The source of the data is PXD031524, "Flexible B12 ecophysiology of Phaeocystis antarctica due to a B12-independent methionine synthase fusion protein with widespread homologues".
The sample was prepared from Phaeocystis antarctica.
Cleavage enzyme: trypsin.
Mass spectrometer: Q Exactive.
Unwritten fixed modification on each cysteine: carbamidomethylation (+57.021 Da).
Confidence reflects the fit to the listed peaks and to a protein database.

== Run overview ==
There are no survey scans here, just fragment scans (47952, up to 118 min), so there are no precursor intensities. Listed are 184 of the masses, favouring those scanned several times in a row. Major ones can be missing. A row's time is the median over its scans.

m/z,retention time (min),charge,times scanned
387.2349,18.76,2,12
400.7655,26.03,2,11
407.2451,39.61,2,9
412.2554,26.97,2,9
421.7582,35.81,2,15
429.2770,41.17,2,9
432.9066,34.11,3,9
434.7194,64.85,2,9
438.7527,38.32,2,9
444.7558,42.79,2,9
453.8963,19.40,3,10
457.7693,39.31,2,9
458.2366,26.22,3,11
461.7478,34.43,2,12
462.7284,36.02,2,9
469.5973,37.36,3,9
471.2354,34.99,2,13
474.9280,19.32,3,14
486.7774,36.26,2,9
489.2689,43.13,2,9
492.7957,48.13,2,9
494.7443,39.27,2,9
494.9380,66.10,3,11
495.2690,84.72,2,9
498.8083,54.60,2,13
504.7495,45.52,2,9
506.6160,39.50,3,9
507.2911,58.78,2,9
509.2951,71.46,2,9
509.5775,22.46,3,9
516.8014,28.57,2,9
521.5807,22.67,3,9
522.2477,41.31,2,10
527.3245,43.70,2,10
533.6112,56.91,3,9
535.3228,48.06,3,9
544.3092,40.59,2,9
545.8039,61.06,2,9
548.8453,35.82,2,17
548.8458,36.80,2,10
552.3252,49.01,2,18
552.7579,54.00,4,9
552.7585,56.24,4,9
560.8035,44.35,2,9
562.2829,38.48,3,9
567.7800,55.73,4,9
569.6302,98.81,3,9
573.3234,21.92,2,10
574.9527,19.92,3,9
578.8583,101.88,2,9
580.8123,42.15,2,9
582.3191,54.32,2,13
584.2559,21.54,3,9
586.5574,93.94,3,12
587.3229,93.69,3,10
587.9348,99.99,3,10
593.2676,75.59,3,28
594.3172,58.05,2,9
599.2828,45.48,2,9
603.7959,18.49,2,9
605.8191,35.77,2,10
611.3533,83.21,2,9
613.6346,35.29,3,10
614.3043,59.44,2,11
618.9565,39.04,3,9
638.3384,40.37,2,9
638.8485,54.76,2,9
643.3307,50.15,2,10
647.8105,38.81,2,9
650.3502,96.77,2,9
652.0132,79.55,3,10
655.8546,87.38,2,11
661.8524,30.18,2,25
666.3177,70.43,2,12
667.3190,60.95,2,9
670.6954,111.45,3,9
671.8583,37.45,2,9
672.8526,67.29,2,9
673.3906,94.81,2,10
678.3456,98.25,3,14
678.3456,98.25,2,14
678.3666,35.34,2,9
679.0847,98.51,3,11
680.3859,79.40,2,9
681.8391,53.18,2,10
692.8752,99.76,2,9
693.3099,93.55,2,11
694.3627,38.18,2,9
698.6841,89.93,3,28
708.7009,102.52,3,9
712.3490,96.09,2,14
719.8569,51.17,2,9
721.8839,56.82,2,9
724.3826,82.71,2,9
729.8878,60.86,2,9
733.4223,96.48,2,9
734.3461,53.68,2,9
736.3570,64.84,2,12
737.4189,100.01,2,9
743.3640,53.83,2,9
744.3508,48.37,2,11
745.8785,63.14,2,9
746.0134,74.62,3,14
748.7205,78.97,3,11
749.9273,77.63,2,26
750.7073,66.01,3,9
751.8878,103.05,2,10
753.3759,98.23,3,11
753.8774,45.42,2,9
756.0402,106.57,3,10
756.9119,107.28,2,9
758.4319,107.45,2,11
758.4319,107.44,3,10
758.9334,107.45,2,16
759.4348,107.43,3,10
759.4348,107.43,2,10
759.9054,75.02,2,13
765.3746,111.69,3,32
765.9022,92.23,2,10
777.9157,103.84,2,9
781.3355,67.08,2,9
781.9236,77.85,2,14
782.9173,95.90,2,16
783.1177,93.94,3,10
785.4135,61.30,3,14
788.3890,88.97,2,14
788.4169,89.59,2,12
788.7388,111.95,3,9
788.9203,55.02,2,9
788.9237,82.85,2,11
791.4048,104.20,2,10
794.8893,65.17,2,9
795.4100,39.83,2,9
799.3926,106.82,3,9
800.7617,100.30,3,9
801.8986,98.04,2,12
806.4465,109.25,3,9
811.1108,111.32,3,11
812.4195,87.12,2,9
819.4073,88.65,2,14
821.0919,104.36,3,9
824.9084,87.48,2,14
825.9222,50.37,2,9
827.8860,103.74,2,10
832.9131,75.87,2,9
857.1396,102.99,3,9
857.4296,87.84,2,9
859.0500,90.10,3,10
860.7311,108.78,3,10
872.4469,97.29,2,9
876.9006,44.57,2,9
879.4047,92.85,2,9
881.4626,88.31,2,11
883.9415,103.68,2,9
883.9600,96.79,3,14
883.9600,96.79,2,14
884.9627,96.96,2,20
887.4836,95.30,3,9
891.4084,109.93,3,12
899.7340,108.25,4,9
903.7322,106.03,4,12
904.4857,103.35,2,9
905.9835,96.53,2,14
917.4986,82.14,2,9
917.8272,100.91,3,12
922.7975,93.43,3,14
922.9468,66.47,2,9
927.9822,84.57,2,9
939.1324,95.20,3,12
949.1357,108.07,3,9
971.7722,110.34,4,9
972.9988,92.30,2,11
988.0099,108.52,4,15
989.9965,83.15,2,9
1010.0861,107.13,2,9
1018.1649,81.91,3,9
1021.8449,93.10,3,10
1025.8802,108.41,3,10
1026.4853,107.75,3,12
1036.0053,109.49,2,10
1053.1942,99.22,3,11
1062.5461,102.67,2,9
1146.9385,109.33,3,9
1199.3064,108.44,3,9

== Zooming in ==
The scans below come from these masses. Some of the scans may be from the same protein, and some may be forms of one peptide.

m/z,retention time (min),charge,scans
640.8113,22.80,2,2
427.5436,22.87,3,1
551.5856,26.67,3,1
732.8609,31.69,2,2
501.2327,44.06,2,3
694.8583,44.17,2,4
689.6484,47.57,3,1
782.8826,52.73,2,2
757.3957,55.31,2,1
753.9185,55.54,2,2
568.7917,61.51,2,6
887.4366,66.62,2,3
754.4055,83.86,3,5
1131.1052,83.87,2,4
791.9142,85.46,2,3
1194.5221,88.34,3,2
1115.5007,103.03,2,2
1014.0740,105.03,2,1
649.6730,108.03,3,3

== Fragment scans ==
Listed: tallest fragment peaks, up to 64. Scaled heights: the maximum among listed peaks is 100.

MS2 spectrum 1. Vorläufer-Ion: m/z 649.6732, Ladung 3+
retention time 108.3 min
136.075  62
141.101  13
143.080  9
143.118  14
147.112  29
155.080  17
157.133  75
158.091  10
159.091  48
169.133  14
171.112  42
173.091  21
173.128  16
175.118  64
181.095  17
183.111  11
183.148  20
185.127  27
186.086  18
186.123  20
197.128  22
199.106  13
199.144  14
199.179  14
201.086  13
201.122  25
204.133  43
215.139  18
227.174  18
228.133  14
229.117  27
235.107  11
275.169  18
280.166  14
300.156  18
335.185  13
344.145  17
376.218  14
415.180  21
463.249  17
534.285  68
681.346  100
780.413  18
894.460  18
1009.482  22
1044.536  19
Best match: ALDDLPTVLDNVFASTAGK, very strong, 99%
Matched peaks: 147.11 y1 | 204.13 y2 | 275.17 y3 | 376.22 y4 | 463.25 y5 | 534.29 y6 | 681.35 y7 | 780.41 y8 | 894.46 y9 | 1009.48 y10 | 185.13 b2 | 300.16 b3 | 415.18 b4 | 186.12 y2-18 | 157.13 a2 | 155.08 internal TA-18 | 171.11 internal PT-28 | 173.09 internal TA | 173.13 internal TV-28 | 181.10 internal PT-18 | 183.11 internal TV-18 | 199.11 internal PT | 201.12 internal TV | 229.12 internal LD | 344.15 internal LDD

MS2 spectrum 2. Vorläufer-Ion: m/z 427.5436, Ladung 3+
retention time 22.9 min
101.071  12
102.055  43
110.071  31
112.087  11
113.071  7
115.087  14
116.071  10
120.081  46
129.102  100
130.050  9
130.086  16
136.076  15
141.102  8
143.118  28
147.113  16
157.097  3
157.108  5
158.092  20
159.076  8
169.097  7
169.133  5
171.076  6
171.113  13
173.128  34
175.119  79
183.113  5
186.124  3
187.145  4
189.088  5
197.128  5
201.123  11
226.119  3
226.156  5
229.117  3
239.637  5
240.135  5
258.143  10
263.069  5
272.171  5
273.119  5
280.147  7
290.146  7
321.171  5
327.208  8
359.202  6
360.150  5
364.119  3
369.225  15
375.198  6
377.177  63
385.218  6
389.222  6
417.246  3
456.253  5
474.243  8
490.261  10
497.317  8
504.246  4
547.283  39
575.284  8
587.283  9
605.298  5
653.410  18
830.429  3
Best match: KLM[Oxidation]DTEGLSDR, very strong, 99%
Matched peaks: 175.12 y1 | 290.15 y2 | 377.18 y3 | 490.26 y4 | 547.28 y5 | 389.22 b3 | 504.25 b4 | 605.30 b5 | 157.11 y1-18 | 158.09 y1-17 | 273.12 y2-17 | 360.15 y3-17 | 587.28 b5-18 | 240.14 internal GLS-18 | 258.14 internal GLS | 364.12 internal M[Oxidation]DT | 102.06 imm(E) | 112.09 imm(R-17)

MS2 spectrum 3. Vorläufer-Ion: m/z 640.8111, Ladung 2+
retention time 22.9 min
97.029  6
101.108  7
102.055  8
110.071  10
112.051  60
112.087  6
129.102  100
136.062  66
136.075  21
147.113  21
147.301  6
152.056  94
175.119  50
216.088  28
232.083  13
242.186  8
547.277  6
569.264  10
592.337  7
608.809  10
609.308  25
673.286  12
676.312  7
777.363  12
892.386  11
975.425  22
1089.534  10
Best match: KLM[Oxidation]DTEGLSDR, strong, 90%
Matched peaks: 175.12 y1 | 547.28 y5 | 676.31 y6 | 777.36 y7 | 892.39 y8 | 242.19 b2 | 975.43 y9-64 | 101.11 a1 | 608.81 precursor-64^2 | 102.06 imm(E) | 112.09 imm(R-17)

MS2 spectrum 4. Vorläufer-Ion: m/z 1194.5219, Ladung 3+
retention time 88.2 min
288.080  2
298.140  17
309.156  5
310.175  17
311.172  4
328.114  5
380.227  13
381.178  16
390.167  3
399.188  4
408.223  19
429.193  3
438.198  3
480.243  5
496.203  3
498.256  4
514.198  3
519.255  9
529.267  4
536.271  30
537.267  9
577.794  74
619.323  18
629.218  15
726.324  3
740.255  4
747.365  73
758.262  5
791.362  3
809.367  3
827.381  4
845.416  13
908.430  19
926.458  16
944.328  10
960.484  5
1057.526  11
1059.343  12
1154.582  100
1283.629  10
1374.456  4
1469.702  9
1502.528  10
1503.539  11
Best match: EIADPEATVPDDWDEADDGAWEPPNVPNPEYK, strong, 90%
Matched peaks: 310.18 y2 | 536.27 y4 | 747.37 y6 | 960.48 y8 | 1057.53 y9 | 529.27 y9^2 | 1154.58 y10 | 577.79 y10^2 | 1283.63 y11 | 1469.70 y12 | 429.19 b4 | 726.32 b7 | 827.38 b8 | 809.37 b8-18 | 908.43 b9-18 | 288.08 internal DDG | 298.14 internal PEA | 309.16 internal PPN | 311.17 internal PNV | 328.11 internal PDD | 390.17 internal PEY | 399.19 internal PEAT | 408.22 internal PPNV | 438.20 internal EPPN | 498.26 internal PEATV | 619.32 internal PPNVPN | 629.22 internal PDDWD | 758.26 internal PDDWDE

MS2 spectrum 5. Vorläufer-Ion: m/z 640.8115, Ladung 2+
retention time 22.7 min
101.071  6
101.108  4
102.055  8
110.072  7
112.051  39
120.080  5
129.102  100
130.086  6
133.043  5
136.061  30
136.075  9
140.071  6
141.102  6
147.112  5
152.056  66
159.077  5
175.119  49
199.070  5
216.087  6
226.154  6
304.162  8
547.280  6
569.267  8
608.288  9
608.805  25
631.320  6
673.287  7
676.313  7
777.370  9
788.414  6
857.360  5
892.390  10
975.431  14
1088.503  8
Same precursor as scan 3 and at about the same time. The peaks in common include that scan's y1, y5, y6, y7 and y8.
Best match: KLM[Oxidation]DTEGLSDR, very strong, 99%
Matched peaks: 175.12 y1 | 547.28 y5 | 676.31 y6 | 777.37 y7 | 892.39 y8 | 975.43 y9-64 | 1088.50 b10-18 | 101.11 a1 | 608.81 precursor-64^2 | 102.06 imm(E)

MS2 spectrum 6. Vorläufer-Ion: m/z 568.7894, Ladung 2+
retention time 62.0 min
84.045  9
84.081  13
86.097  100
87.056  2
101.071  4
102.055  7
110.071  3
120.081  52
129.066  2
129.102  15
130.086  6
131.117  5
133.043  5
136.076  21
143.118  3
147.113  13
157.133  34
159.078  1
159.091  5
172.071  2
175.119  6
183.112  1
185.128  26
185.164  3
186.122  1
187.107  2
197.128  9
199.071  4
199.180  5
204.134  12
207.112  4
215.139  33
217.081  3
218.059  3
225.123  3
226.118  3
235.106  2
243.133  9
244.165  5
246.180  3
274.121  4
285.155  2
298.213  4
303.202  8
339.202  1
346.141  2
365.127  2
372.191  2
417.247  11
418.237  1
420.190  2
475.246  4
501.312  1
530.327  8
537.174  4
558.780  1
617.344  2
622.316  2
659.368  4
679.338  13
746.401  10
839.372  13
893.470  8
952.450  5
Best match: unidentified

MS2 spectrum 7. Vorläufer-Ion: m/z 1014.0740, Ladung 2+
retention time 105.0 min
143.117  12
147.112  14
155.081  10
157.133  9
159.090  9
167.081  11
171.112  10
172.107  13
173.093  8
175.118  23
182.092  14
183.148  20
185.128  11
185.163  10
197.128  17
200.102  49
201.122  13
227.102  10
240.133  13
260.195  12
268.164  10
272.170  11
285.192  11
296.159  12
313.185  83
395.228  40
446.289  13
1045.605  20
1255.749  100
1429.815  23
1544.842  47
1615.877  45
Best match: QALVADSSPLGGLTTAITALK, strong, 90%
Matched peaks: 147.11 y1 | 260.20 y2 | 1255.75 y13 | 1429.82 y15 | 1544.84 y16 | 1615.88 y17 | 200.10 b2 | 313.19 b3 | 182.09 b2-18 | 296.16 b3-17 | 395.23 b4-17 | 172.11 a2 | 285.19 a3 | 143.12 internal VA-28 | 155.08 internal TA-18 | 157.13 internal AL-28 | 171.11 internal VA | 173.09 internal TA | 185.13 internal AL | 268.16 internal PLG

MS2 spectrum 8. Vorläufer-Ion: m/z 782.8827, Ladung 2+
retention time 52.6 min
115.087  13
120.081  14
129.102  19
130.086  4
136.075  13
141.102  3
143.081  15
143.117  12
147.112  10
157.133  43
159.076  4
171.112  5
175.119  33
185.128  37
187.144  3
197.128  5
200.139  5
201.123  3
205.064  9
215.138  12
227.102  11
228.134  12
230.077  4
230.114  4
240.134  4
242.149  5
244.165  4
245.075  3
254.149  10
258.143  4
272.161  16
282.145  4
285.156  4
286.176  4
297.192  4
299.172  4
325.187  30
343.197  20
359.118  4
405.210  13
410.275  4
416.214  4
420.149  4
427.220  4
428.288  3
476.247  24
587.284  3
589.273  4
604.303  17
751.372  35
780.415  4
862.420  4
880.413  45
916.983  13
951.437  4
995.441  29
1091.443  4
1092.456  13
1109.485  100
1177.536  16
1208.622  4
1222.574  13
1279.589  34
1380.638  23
Best match: ALTGINDEFQATER, very strong, 99%
Matched peaks: 175.12 y1 | 405.21 y3 | 476.25 y4 | 604.30 y5 | 751.37 y6 | 880.41 y7 | 995.44 y8 | 1109.49 y9 | 1222.57 y10 | 1279.59 y11 | 1380.64 y12 | 185.13 b2 | 286.18 b3 | 343.20 b4 | 1092.46 y9-17 | 325.19 b4-18 | 157.13 a2 | 143.12 internal GI-28 | 159.08 internal TG | 171.11 internal GI | 187.14 internal LT-28 | 197.13 internal LT-18 | 200.14 internal IN-28 | 215.14 internal LT | 228.13 internal IN | 230.08 internal ND | 245.08 internal DE | 254.15 internal LTG-18 | 272.16 internal LTG | 285.16 internal GIN | 359.12 internal NDE | 120.08 imm(F)

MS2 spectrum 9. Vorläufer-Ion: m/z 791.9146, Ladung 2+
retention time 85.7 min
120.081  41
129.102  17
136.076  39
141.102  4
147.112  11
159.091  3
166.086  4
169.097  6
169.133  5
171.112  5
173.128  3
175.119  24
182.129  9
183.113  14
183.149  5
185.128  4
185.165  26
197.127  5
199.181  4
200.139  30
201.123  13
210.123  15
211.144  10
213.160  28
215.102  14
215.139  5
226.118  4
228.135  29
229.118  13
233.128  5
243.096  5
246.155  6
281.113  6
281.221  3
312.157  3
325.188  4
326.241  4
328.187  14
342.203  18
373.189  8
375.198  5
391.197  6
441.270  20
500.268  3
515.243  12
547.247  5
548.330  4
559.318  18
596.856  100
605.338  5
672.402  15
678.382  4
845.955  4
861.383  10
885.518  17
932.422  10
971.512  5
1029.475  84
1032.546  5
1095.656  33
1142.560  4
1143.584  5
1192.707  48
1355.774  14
Best match: VLLDLPAWQGDEAR, very strong, 99%
Matched peaks: 175.12 y1 | 246.16 y2 | 375.20 y3 | 547.25 y5 | 861.38 y7 | 932.42 y8 | 1029.48 y9 | 515.24 y9^2 | 1142.56 y10 | 213.16 b2 | 326.24 b3 | 441.27 b4 | 185.17 a2 | 342.20 internal LLD | 159.09 imm(W)
Probably mixed in: QVYPPINVLPSLSR, charge 2, m/z 791.95; its peaks: 228.14 b2 | 391.20 b3 | 559.32 y5 | 672.40 y6 | 885.52 y8 | 1095.66 y10 | 1192.71 y11 | 1355.77 y12

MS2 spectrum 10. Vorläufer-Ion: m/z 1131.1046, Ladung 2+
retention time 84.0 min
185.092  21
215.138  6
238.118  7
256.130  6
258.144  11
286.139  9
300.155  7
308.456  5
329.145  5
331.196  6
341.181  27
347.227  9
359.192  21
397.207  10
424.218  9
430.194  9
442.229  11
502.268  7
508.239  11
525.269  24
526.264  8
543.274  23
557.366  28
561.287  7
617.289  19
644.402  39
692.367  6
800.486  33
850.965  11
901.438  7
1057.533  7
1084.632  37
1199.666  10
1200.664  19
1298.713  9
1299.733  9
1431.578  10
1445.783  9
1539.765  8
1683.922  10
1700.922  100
Best match: SGITTTPGTFVDGNIGVSPITVK, very strong, 99%
Matched peaks: 347.23 y3 | 557.37 y5 | 644.40 y6 | 800.49 y8 | 1084.63 y11 | 1199.67 y12 | 1700.92 y17 | 850.97 y17^2 | 258.14 b3 | 359.19 b4 | 561.29 b6 | 341.18 b4-18 | 442.23 b5-18 | 543.27 b6-18 | 331.20 a4 | 185.09 internal SP | 215.14 internal IT | 238.12 internal TPG-18 | 256.13 internal TPG | 300.16 internal TTP | 502.27 internal PGTFV | 617.29 internal PGTFVD

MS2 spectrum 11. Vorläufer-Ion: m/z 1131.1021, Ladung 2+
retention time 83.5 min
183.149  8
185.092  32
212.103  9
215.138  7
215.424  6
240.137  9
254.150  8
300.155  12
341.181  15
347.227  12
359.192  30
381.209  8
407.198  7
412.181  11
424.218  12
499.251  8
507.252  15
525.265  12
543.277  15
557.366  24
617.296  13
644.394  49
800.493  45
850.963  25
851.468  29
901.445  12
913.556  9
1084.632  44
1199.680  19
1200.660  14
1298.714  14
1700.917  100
The same precursor as scan 10 and at about the same time. Shared peaks include that scan's y3, y5, y6, y8, y11, y12, y17 and y17^2.
Best match: SGITTTPGTFVDGNIGVSPITVK, strong, 90%
Matched peaks: 347.23 y3 | 557.37 y5 | 644.39 y6 | 800.49 y8 | 913.56 y9 | 1084.63 y11 | 1199.68 y12 | 1298.71 y13 | 1700.92 y17 | 850.96 y17^2 | 359.19 b4 | 240.14 b3-18 | 341.18 b4-18 | 543.28 b6-18 | 185.09 internal SP | 215.14 internal IT | 300.16 internal TTP | 851.47 y17^2 iso1

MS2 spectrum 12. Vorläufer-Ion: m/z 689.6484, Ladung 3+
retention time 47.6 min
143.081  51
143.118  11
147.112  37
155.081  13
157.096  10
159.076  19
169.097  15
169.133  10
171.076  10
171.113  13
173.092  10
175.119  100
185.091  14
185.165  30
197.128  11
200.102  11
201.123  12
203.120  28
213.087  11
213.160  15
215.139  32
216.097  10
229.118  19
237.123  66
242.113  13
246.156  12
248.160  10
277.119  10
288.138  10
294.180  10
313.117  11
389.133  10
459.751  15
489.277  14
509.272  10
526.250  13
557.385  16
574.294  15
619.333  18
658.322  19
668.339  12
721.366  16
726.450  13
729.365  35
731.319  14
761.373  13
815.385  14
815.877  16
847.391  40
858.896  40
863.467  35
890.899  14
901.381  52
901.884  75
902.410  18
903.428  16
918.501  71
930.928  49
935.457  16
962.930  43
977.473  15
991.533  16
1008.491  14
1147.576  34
Best match: AAGSSGDVEM[Oxidation]ETEDDIIRR, strong, 90%
Matched peaks: 175.12 y1 | 557.39 y4 | 509.27 y8^2 | 761.37 y12^2 | 847.39 y14^2 | 890.90 y15^2 | 962.93 y17^2 | 143.08 b2 | 200.10 b3 | 729.37 y12-64^2 | 815.39 y14-64^2 | 930.93 y17-64^2 | 216.10 internal AGS

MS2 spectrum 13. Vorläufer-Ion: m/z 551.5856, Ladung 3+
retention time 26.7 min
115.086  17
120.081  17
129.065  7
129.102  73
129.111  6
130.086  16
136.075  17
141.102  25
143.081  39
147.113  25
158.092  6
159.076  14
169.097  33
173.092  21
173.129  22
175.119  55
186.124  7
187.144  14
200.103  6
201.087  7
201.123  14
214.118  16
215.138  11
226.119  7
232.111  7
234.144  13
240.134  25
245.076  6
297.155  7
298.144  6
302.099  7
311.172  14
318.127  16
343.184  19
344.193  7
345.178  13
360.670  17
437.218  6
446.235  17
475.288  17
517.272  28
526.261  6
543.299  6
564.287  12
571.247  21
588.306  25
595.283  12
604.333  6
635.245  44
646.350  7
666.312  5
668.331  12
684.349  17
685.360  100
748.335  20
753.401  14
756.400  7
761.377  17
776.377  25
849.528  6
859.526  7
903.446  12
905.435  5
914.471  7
Best match: SM[Oxidation]REDLEGDELQSK, very strong, 99%
Matched peaks: 147.11 y1 | 234.14 y2 | 475.29 y4 | 604.33 y5 | 776.38 y7 | 635.25 b5 | 318.13 b5^2 | 748.34 b6 | 129.10 y1-18 | 130.09 y1-17 | 344.19 y3-18 | 345.18 y3-17 | 173.09 y3-17^2 | 571.25 b5-64 | 302.10 internal EGD

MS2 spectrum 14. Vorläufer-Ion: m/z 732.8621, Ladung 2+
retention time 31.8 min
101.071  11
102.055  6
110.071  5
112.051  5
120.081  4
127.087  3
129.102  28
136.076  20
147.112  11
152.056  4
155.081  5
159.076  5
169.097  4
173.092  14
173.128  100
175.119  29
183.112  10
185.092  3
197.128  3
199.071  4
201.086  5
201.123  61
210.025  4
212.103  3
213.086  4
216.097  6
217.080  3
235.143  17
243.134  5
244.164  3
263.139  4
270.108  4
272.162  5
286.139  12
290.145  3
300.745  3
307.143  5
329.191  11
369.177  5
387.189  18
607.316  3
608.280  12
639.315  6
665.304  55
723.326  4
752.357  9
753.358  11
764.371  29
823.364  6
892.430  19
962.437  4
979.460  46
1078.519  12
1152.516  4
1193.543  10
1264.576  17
Best match: TVADVSQVGGGSTMR, very strong, 99%
Matched peaks: 175.12 y1 | 608.28 y6 | 665.30 y7 | 764.37 y8 | 892.43 y9 | 979.46 y10 | 1078.52 y11 | 1193.54 y12 | 1264.58 y13 | 201.12 b2 | 272.16 b3 | 387.19 b4 | 962.44 y10-17 | 183.11 b2-18 | 369.18 b4-18 | 173.13 a2 | 244.16 a3 | 216.10 internal SQ | 286.14 internal VAD | 101.07 imm(Q)

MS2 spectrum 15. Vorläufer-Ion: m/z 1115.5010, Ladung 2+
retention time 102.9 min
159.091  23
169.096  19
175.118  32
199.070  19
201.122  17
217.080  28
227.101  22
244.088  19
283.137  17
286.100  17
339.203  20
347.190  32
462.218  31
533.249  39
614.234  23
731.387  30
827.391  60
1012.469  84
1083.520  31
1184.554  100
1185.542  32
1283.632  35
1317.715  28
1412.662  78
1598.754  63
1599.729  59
Best match: DTSEAGAWEVTAGQFFADAEK, very strong, 99%
Matched peaks: 347.19 y3 | 462.22 y4 | 533.25 y5 | 827.39 y7 | 1012.47 y9 | 1083.52 y10 | 1184.55 y11 | 1283.63 y12 | 1412.66 y13 | 1598.75 y14 | 217.08 b2 | 199.07 b2-18 | 286.10 b3-18 | 614.23 b7-18 | 201.12 internal VT | 159.09 imm(W)

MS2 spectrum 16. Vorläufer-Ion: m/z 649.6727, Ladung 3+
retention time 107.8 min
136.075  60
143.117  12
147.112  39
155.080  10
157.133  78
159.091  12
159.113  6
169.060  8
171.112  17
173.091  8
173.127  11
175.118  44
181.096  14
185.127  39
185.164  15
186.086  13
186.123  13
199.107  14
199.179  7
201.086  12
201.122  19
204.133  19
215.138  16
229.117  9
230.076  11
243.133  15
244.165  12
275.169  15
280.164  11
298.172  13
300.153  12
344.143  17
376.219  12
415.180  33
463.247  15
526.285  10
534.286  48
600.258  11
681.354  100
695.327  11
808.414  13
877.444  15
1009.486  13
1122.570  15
The same precursor as scan 1 and at about the same time. Shared peaks include that scan's y1, y2, y3, y4, y5, y6, y7 and y10.
Best match: ALDDLPTVLDNVFASTAGK, very strong, 99%
Matched peaks: 147.11 y1 | 204.13 y2 | 275.17 y3 | 376.22 y4 | 463.25 y5 | 534.29 y6 | 681.35 y7 | 1009.49 y10 | 1122.57 y11 | 185.13 b2 | 300.15 b3 | 415.18 b4 | 186.12 y2-18 | 877.44 y9-17 | 157.13 a2 | 155.08 internal TA-18 | 171.11 internal PT-28 | 173.09 internal TA | 173.13 internal TV-28 | 181.10 internal PT-18 | 199.11 internal PT | 201.12 internal TV | 229.12 internal LD | 230.08 internal DN | 280.16 internal PTV-18 | 298.17 internal PTV | 344.14 internal LDD | 526.29 internal PTVLD

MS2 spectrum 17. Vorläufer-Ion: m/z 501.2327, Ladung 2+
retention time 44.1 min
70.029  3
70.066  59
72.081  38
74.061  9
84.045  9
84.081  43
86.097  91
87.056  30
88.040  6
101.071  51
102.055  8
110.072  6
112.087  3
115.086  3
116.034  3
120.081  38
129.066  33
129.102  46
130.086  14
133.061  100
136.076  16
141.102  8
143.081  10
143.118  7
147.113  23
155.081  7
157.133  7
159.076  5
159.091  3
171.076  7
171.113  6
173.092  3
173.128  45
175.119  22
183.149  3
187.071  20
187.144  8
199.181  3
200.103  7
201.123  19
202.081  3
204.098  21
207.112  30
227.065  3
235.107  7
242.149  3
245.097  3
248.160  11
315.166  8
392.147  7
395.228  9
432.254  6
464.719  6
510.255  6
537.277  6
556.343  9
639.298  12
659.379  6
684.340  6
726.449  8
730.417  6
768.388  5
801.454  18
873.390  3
Best match: GASFEDFTK, very strong, 99%
Matched peaks: 147.11 y1 | 248.16 y2 | 395.23 y3 | 510.26 y4 | 639.30 y5 | 873.39 y7 | 129.07 b2 | 129.10 y1-18 | 130.09 y1-17 | 101.07 a2 | 74.06 imm(T) | 84.05 imm(E-18) | 84.08 imm(K-17) | 88.04 imm(D) | 102.06 imm(E) | 120.08 imm(F)

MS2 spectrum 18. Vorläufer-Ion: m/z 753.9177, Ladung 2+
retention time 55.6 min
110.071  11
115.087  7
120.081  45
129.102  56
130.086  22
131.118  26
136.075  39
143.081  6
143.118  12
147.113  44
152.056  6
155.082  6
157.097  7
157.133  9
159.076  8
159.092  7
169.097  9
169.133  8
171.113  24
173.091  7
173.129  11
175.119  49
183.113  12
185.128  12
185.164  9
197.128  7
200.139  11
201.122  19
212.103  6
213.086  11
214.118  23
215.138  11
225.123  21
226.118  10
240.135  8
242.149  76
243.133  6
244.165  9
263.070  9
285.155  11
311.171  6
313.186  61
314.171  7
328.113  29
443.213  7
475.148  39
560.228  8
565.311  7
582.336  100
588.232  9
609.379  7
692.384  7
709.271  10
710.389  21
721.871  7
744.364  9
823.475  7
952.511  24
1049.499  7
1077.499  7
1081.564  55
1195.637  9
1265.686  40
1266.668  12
Best match: LQAIEEIQPPVNR, very strong, 99%
Matched peaks: 175.12 y1 | 582.34 y5 | 710.39 y6 | 823.48 y7 | 952.51 y8 | 1081.56 y9 | 1265.69 y11 | 242.15 b2 | 313.19 b3 | 565.31 y5-17 | 225.12 b2-17 | 311.17 internal PVN | 314.17 internal AIE | 443.21 internal AIEE

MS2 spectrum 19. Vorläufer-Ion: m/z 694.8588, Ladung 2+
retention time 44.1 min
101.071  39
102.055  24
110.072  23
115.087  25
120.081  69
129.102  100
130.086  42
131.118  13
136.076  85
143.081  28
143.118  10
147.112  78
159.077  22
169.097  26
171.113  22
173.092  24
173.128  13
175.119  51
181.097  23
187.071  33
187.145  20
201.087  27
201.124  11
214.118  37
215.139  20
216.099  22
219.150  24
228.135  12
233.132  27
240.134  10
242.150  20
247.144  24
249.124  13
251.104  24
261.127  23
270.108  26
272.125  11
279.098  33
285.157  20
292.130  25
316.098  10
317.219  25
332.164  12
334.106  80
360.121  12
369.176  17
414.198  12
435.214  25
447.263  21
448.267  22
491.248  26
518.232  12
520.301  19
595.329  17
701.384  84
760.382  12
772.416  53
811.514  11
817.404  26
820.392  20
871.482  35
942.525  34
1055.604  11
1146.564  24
Best match: GEM[Oxidation]IAVAPLTNEK, very strong, 99%
Matched peaks: 147.11 y1 | 491.25 y4 | 701.38 y6 | 772.42 y7 | 871.48 y8 | 942.53 y9 | 1055.60 y10 | 187.07 b2 | 334.11 b3 | 518.23 b5 | 129.10 y1-18 | 130.09 y1-17 | 270.11 b3-64 | 316.10 b3-18 | 159.08 a2 | 242.15 internal AVA | 332.16 internal M[Oxidation]IA | 102.06 imm(E)

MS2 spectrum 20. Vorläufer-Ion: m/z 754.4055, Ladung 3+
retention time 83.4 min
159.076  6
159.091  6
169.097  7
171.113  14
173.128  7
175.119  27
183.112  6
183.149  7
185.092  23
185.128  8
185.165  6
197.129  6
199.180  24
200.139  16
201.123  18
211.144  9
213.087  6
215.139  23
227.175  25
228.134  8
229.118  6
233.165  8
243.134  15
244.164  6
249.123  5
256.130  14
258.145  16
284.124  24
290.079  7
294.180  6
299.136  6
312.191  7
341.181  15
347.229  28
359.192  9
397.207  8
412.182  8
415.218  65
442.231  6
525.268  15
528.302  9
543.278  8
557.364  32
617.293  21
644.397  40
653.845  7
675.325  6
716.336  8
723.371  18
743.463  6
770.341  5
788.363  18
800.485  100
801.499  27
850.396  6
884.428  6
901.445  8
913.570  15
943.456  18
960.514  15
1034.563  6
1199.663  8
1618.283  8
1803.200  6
The same neutral mass as scan 10, in a different charge state. Shared peaks include that scan's b3, b4, y3, y5, y6, y8 and y12.
Best match: SGITTTPGTFVDGNIGVSPITVK, strong, 90%
Matched peaks: 347.23 y3 | 557.36 y5 | 644.40 y6 | 743.46 y7 | 800.49 y8 | 913.57 y9 | 1199.66 y12 | 258.15 b3 | 359.19 b4 | 341.18 b4-18 | 442.23 b5-18 | 543.28 b6-18 | 256.13 internal TPG | 294.18 internal PIT-18 | 312.19 internal PIT | 617.29 internal PGTFVD

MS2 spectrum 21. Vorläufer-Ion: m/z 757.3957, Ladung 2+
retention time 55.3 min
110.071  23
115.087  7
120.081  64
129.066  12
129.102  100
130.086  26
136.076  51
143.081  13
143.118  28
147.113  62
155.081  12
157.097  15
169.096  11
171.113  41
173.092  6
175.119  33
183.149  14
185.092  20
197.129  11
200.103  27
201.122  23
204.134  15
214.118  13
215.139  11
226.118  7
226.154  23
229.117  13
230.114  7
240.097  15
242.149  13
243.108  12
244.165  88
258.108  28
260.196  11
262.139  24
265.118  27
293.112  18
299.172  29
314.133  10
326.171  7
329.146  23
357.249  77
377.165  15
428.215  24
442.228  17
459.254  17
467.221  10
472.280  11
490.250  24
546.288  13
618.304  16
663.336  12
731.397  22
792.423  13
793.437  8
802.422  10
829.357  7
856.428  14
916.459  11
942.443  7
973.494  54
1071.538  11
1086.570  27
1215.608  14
Best match: VAQEIGNALQLDDK, very strong, 99%
Matched peaks: 147.11 y1 | 262.14 y2 | 377.17 y3 | 490.25 y4 | 618.30 y5 | 731.40 y6 | 802.42 y7 | 916.46 y8 | 973.49 y9 | 1086.57 y10 | 1215.61 y11 | 171.11 b2 | 299.17 b3 | 428.22 b4 | 129.10 y1-18 | 130.09 y1-17 | 663.34 y12-18^2 | 143.12 a2 | 243.11 internal GNA | 329.15 internal AQE | 442.23 internal AQEI

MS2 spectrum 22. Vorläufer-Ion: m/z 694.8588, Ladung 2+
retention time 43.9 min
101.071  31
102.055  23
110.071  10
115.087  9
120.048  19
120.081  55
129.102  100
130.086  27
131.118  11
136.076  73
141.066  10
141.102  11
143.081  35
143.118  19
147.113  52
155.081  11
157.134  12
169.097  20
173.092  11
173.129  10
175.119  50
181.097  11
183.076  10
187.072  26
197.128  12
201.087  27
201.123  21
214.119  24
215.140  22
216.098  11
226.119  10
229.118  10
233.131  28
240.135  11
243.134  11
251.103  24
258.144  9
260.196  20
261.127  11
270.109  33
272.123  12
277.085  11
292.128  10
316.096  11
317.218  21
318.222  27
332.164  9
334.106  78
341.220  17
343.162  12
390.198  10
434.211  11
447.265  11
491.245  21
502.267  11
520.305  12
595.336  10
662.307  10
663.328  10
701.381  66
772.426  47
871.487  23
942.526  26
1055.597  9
Same precursor as scan 19 and at about the same time. Shared peaks include that scan's b2, b3, y1, y4, y6, y7, y8 and y9.
Best match: GEM[Oxidation]IAVAPLTNEK, very strong, 99%
Matched peaks: 147.11 y1 | 390.20 y3 | 491.25 y4 | 701.38 y6 | 772.43 y7 | 871.49 y8 | 942.53 y9 | 187.07 b2 | 334.11 b3 | 129.10 y1-18 | 130.09 y1-17 | 258.14 y2-18 | 270.11 b3-64 | 316.10 b3-18 | 332.16 internal M[Oxidation]IA | 102.06 imm(E)

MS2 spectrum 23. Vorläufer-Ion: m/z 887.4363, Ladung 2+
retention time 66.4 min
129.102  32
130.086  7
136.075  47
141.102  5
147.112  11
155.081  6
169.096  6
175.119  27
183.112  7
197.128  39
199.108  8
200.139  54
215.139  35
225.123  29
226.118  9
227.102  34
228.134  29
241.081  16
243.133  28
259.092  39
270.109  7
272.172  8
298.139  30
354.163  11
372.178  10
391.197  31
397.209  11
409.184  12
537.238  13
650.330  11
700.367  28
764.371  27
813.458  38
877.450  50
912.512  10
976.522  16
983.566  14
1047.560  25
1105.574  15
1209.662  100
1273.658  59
Best match: ELEEPEAVLNIQSM[Oxidation]R, very strong, 99%
Matched peaks: 175.12 y1 | 409.18 y3 | 537.24 y4 | 650.33 y5 | 764.37 y6 | 877.45 y7 | 976.52 y8 | 1047.56 y9 | 1273.66 y11 | 243.13 b2 | 372.18 b3 | 700.37 y6-64 | 813.46 y7-64 | 983.57 y9-64 | 1209.66 y11-64 | 225.12 b2-18 | 354.16 b3-18 | 215.14 a2 | 298.14 internal PEA | 397.21 internal PEAV

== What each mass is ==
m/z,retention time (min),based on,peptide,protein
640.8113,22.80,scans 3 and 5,KLM[Oxidation]DTEGLSDR,Sugar phosphate transporter domain-containing protein (A0A7S0HSB8)
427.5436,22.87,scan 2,KLM[Oxidation]DTEGLSDR,Sugar phosphate transporter domain-containing protein (A0A7S0HSB8)
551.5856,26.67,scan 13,SM[Oxidation]REDLEGDELQSK,Prolyl 4-hydroxylase alpha subunit domain-containing protein (A0A7S0HG85)
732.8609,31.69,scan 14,TVADVSQVGGGSTMR,Plasma membrane ATPase (A0A7S0I0Q1)
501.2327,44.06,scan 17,GASFEDFTK,ADF-H domain-containing protein (A0A7S0HIW0)
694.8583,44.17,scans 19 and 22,GEM[Oxidation]IAVAPLTNEK,Uncharacterized protein (A0A7S0F484)
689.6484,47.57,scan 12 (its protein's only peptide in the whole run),AAGSSGDVEM[Oxidation]ETEDDIIRR,UBA domain-containing protein (A0A7S0NEA2) (rests on one peptide)
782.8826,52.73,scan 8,ALTGINDEFQATER,ADF-H domain-containing protein (A0A7S0HIW0)
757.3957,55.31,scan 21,VAQEIGNALQLDDK,Uncharacterized protein (A0A7S0F484)
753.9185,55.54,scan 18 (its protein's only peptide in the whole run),LQAIEEIQPPVNR,TauD/TfdA-like domain-containing protein (A0A7S0ER57) (rests on one peptide)
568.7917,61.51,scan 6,unlabelled,-
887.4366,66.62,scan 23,ELEEPEAVLNIQSM[Oxidation]R,AB hydrolase-1 domain-containing protein (A0A7S0HTZ8)
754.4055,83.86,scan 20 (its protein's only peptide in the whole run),SGITTTPGTFVDGNIGVSPITVK,Uncharacterized protein (A0A7S0E2F3) (rests on one peptide)
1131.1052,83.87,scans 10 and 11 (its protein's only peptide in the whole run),SGITTTPGTFVDGNIGVSPITVK,Uncharacterized protein (A0A7S0E2F3) (rests on one peptide)
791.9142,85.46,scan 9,VLLDLPAWQGDEAR,AB hydrolase-1 domain-containing protein (A0A7S0HTZ8)
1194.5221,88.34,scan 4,EIADPEATVPDDWDEADDGAWEPPNVPNPEYK,Calreticulin (A0A7S0HGS6)
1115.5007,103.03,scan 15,DTSEAGAWEVTAGQFFADAEK,Calreticulin (A0A7S0HGS6)
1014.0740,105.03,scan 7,QALVADSSPLGGLTTAITALK,Prolyl 4-hydroxylase alpha subunit domain-containing protein (A0A7S0HG85)
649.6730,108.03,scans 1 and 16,ALDDLPTVLDNVFASTAGK,Prolyl 4-hydroxylase alpha subunit domain-containing protein (A0A7S0HG85)

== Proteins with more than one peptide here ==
- Scans 1, 7, 13 and 16: 3 peptides of Prolyl 4-hydroxylase alpha subunit domain-containing protein (PANT1444_LOCUS6064, A0A7S0HG85). These scans cover residues 24-44, 101-114 and 195-213 of its 586 residues.
- Scans 4 and 15: 2 peptides of Calreticulin (PANT1444_LOCUS4700, A0A7S0HGS6). These scans cover residues 47-67 and 249-280 of its 405 residues.
- Scans 8 and 17: 2 peptides of ADF-H domain-containing protein (PANT1444_LOCUS8594, A0A7S0HIW0). These scans cover residues 47-55 and 110-123 of its 137 residues.
- Scans 9 and 23: 2 peptides of AB hydrolase-1 domain-containing protein (PANT1444_LOCUS14426, A0A7S0HTZ8). These scans cover residues 124-152 of its 430 residues.
- Scans 19, 21 and 22: 2 peptides of Uncharacterized protein (PANT1444_LOCUS15422, A0A7S0F484). These scans cover residues 150-162 and 520-533 of its 1301 residues.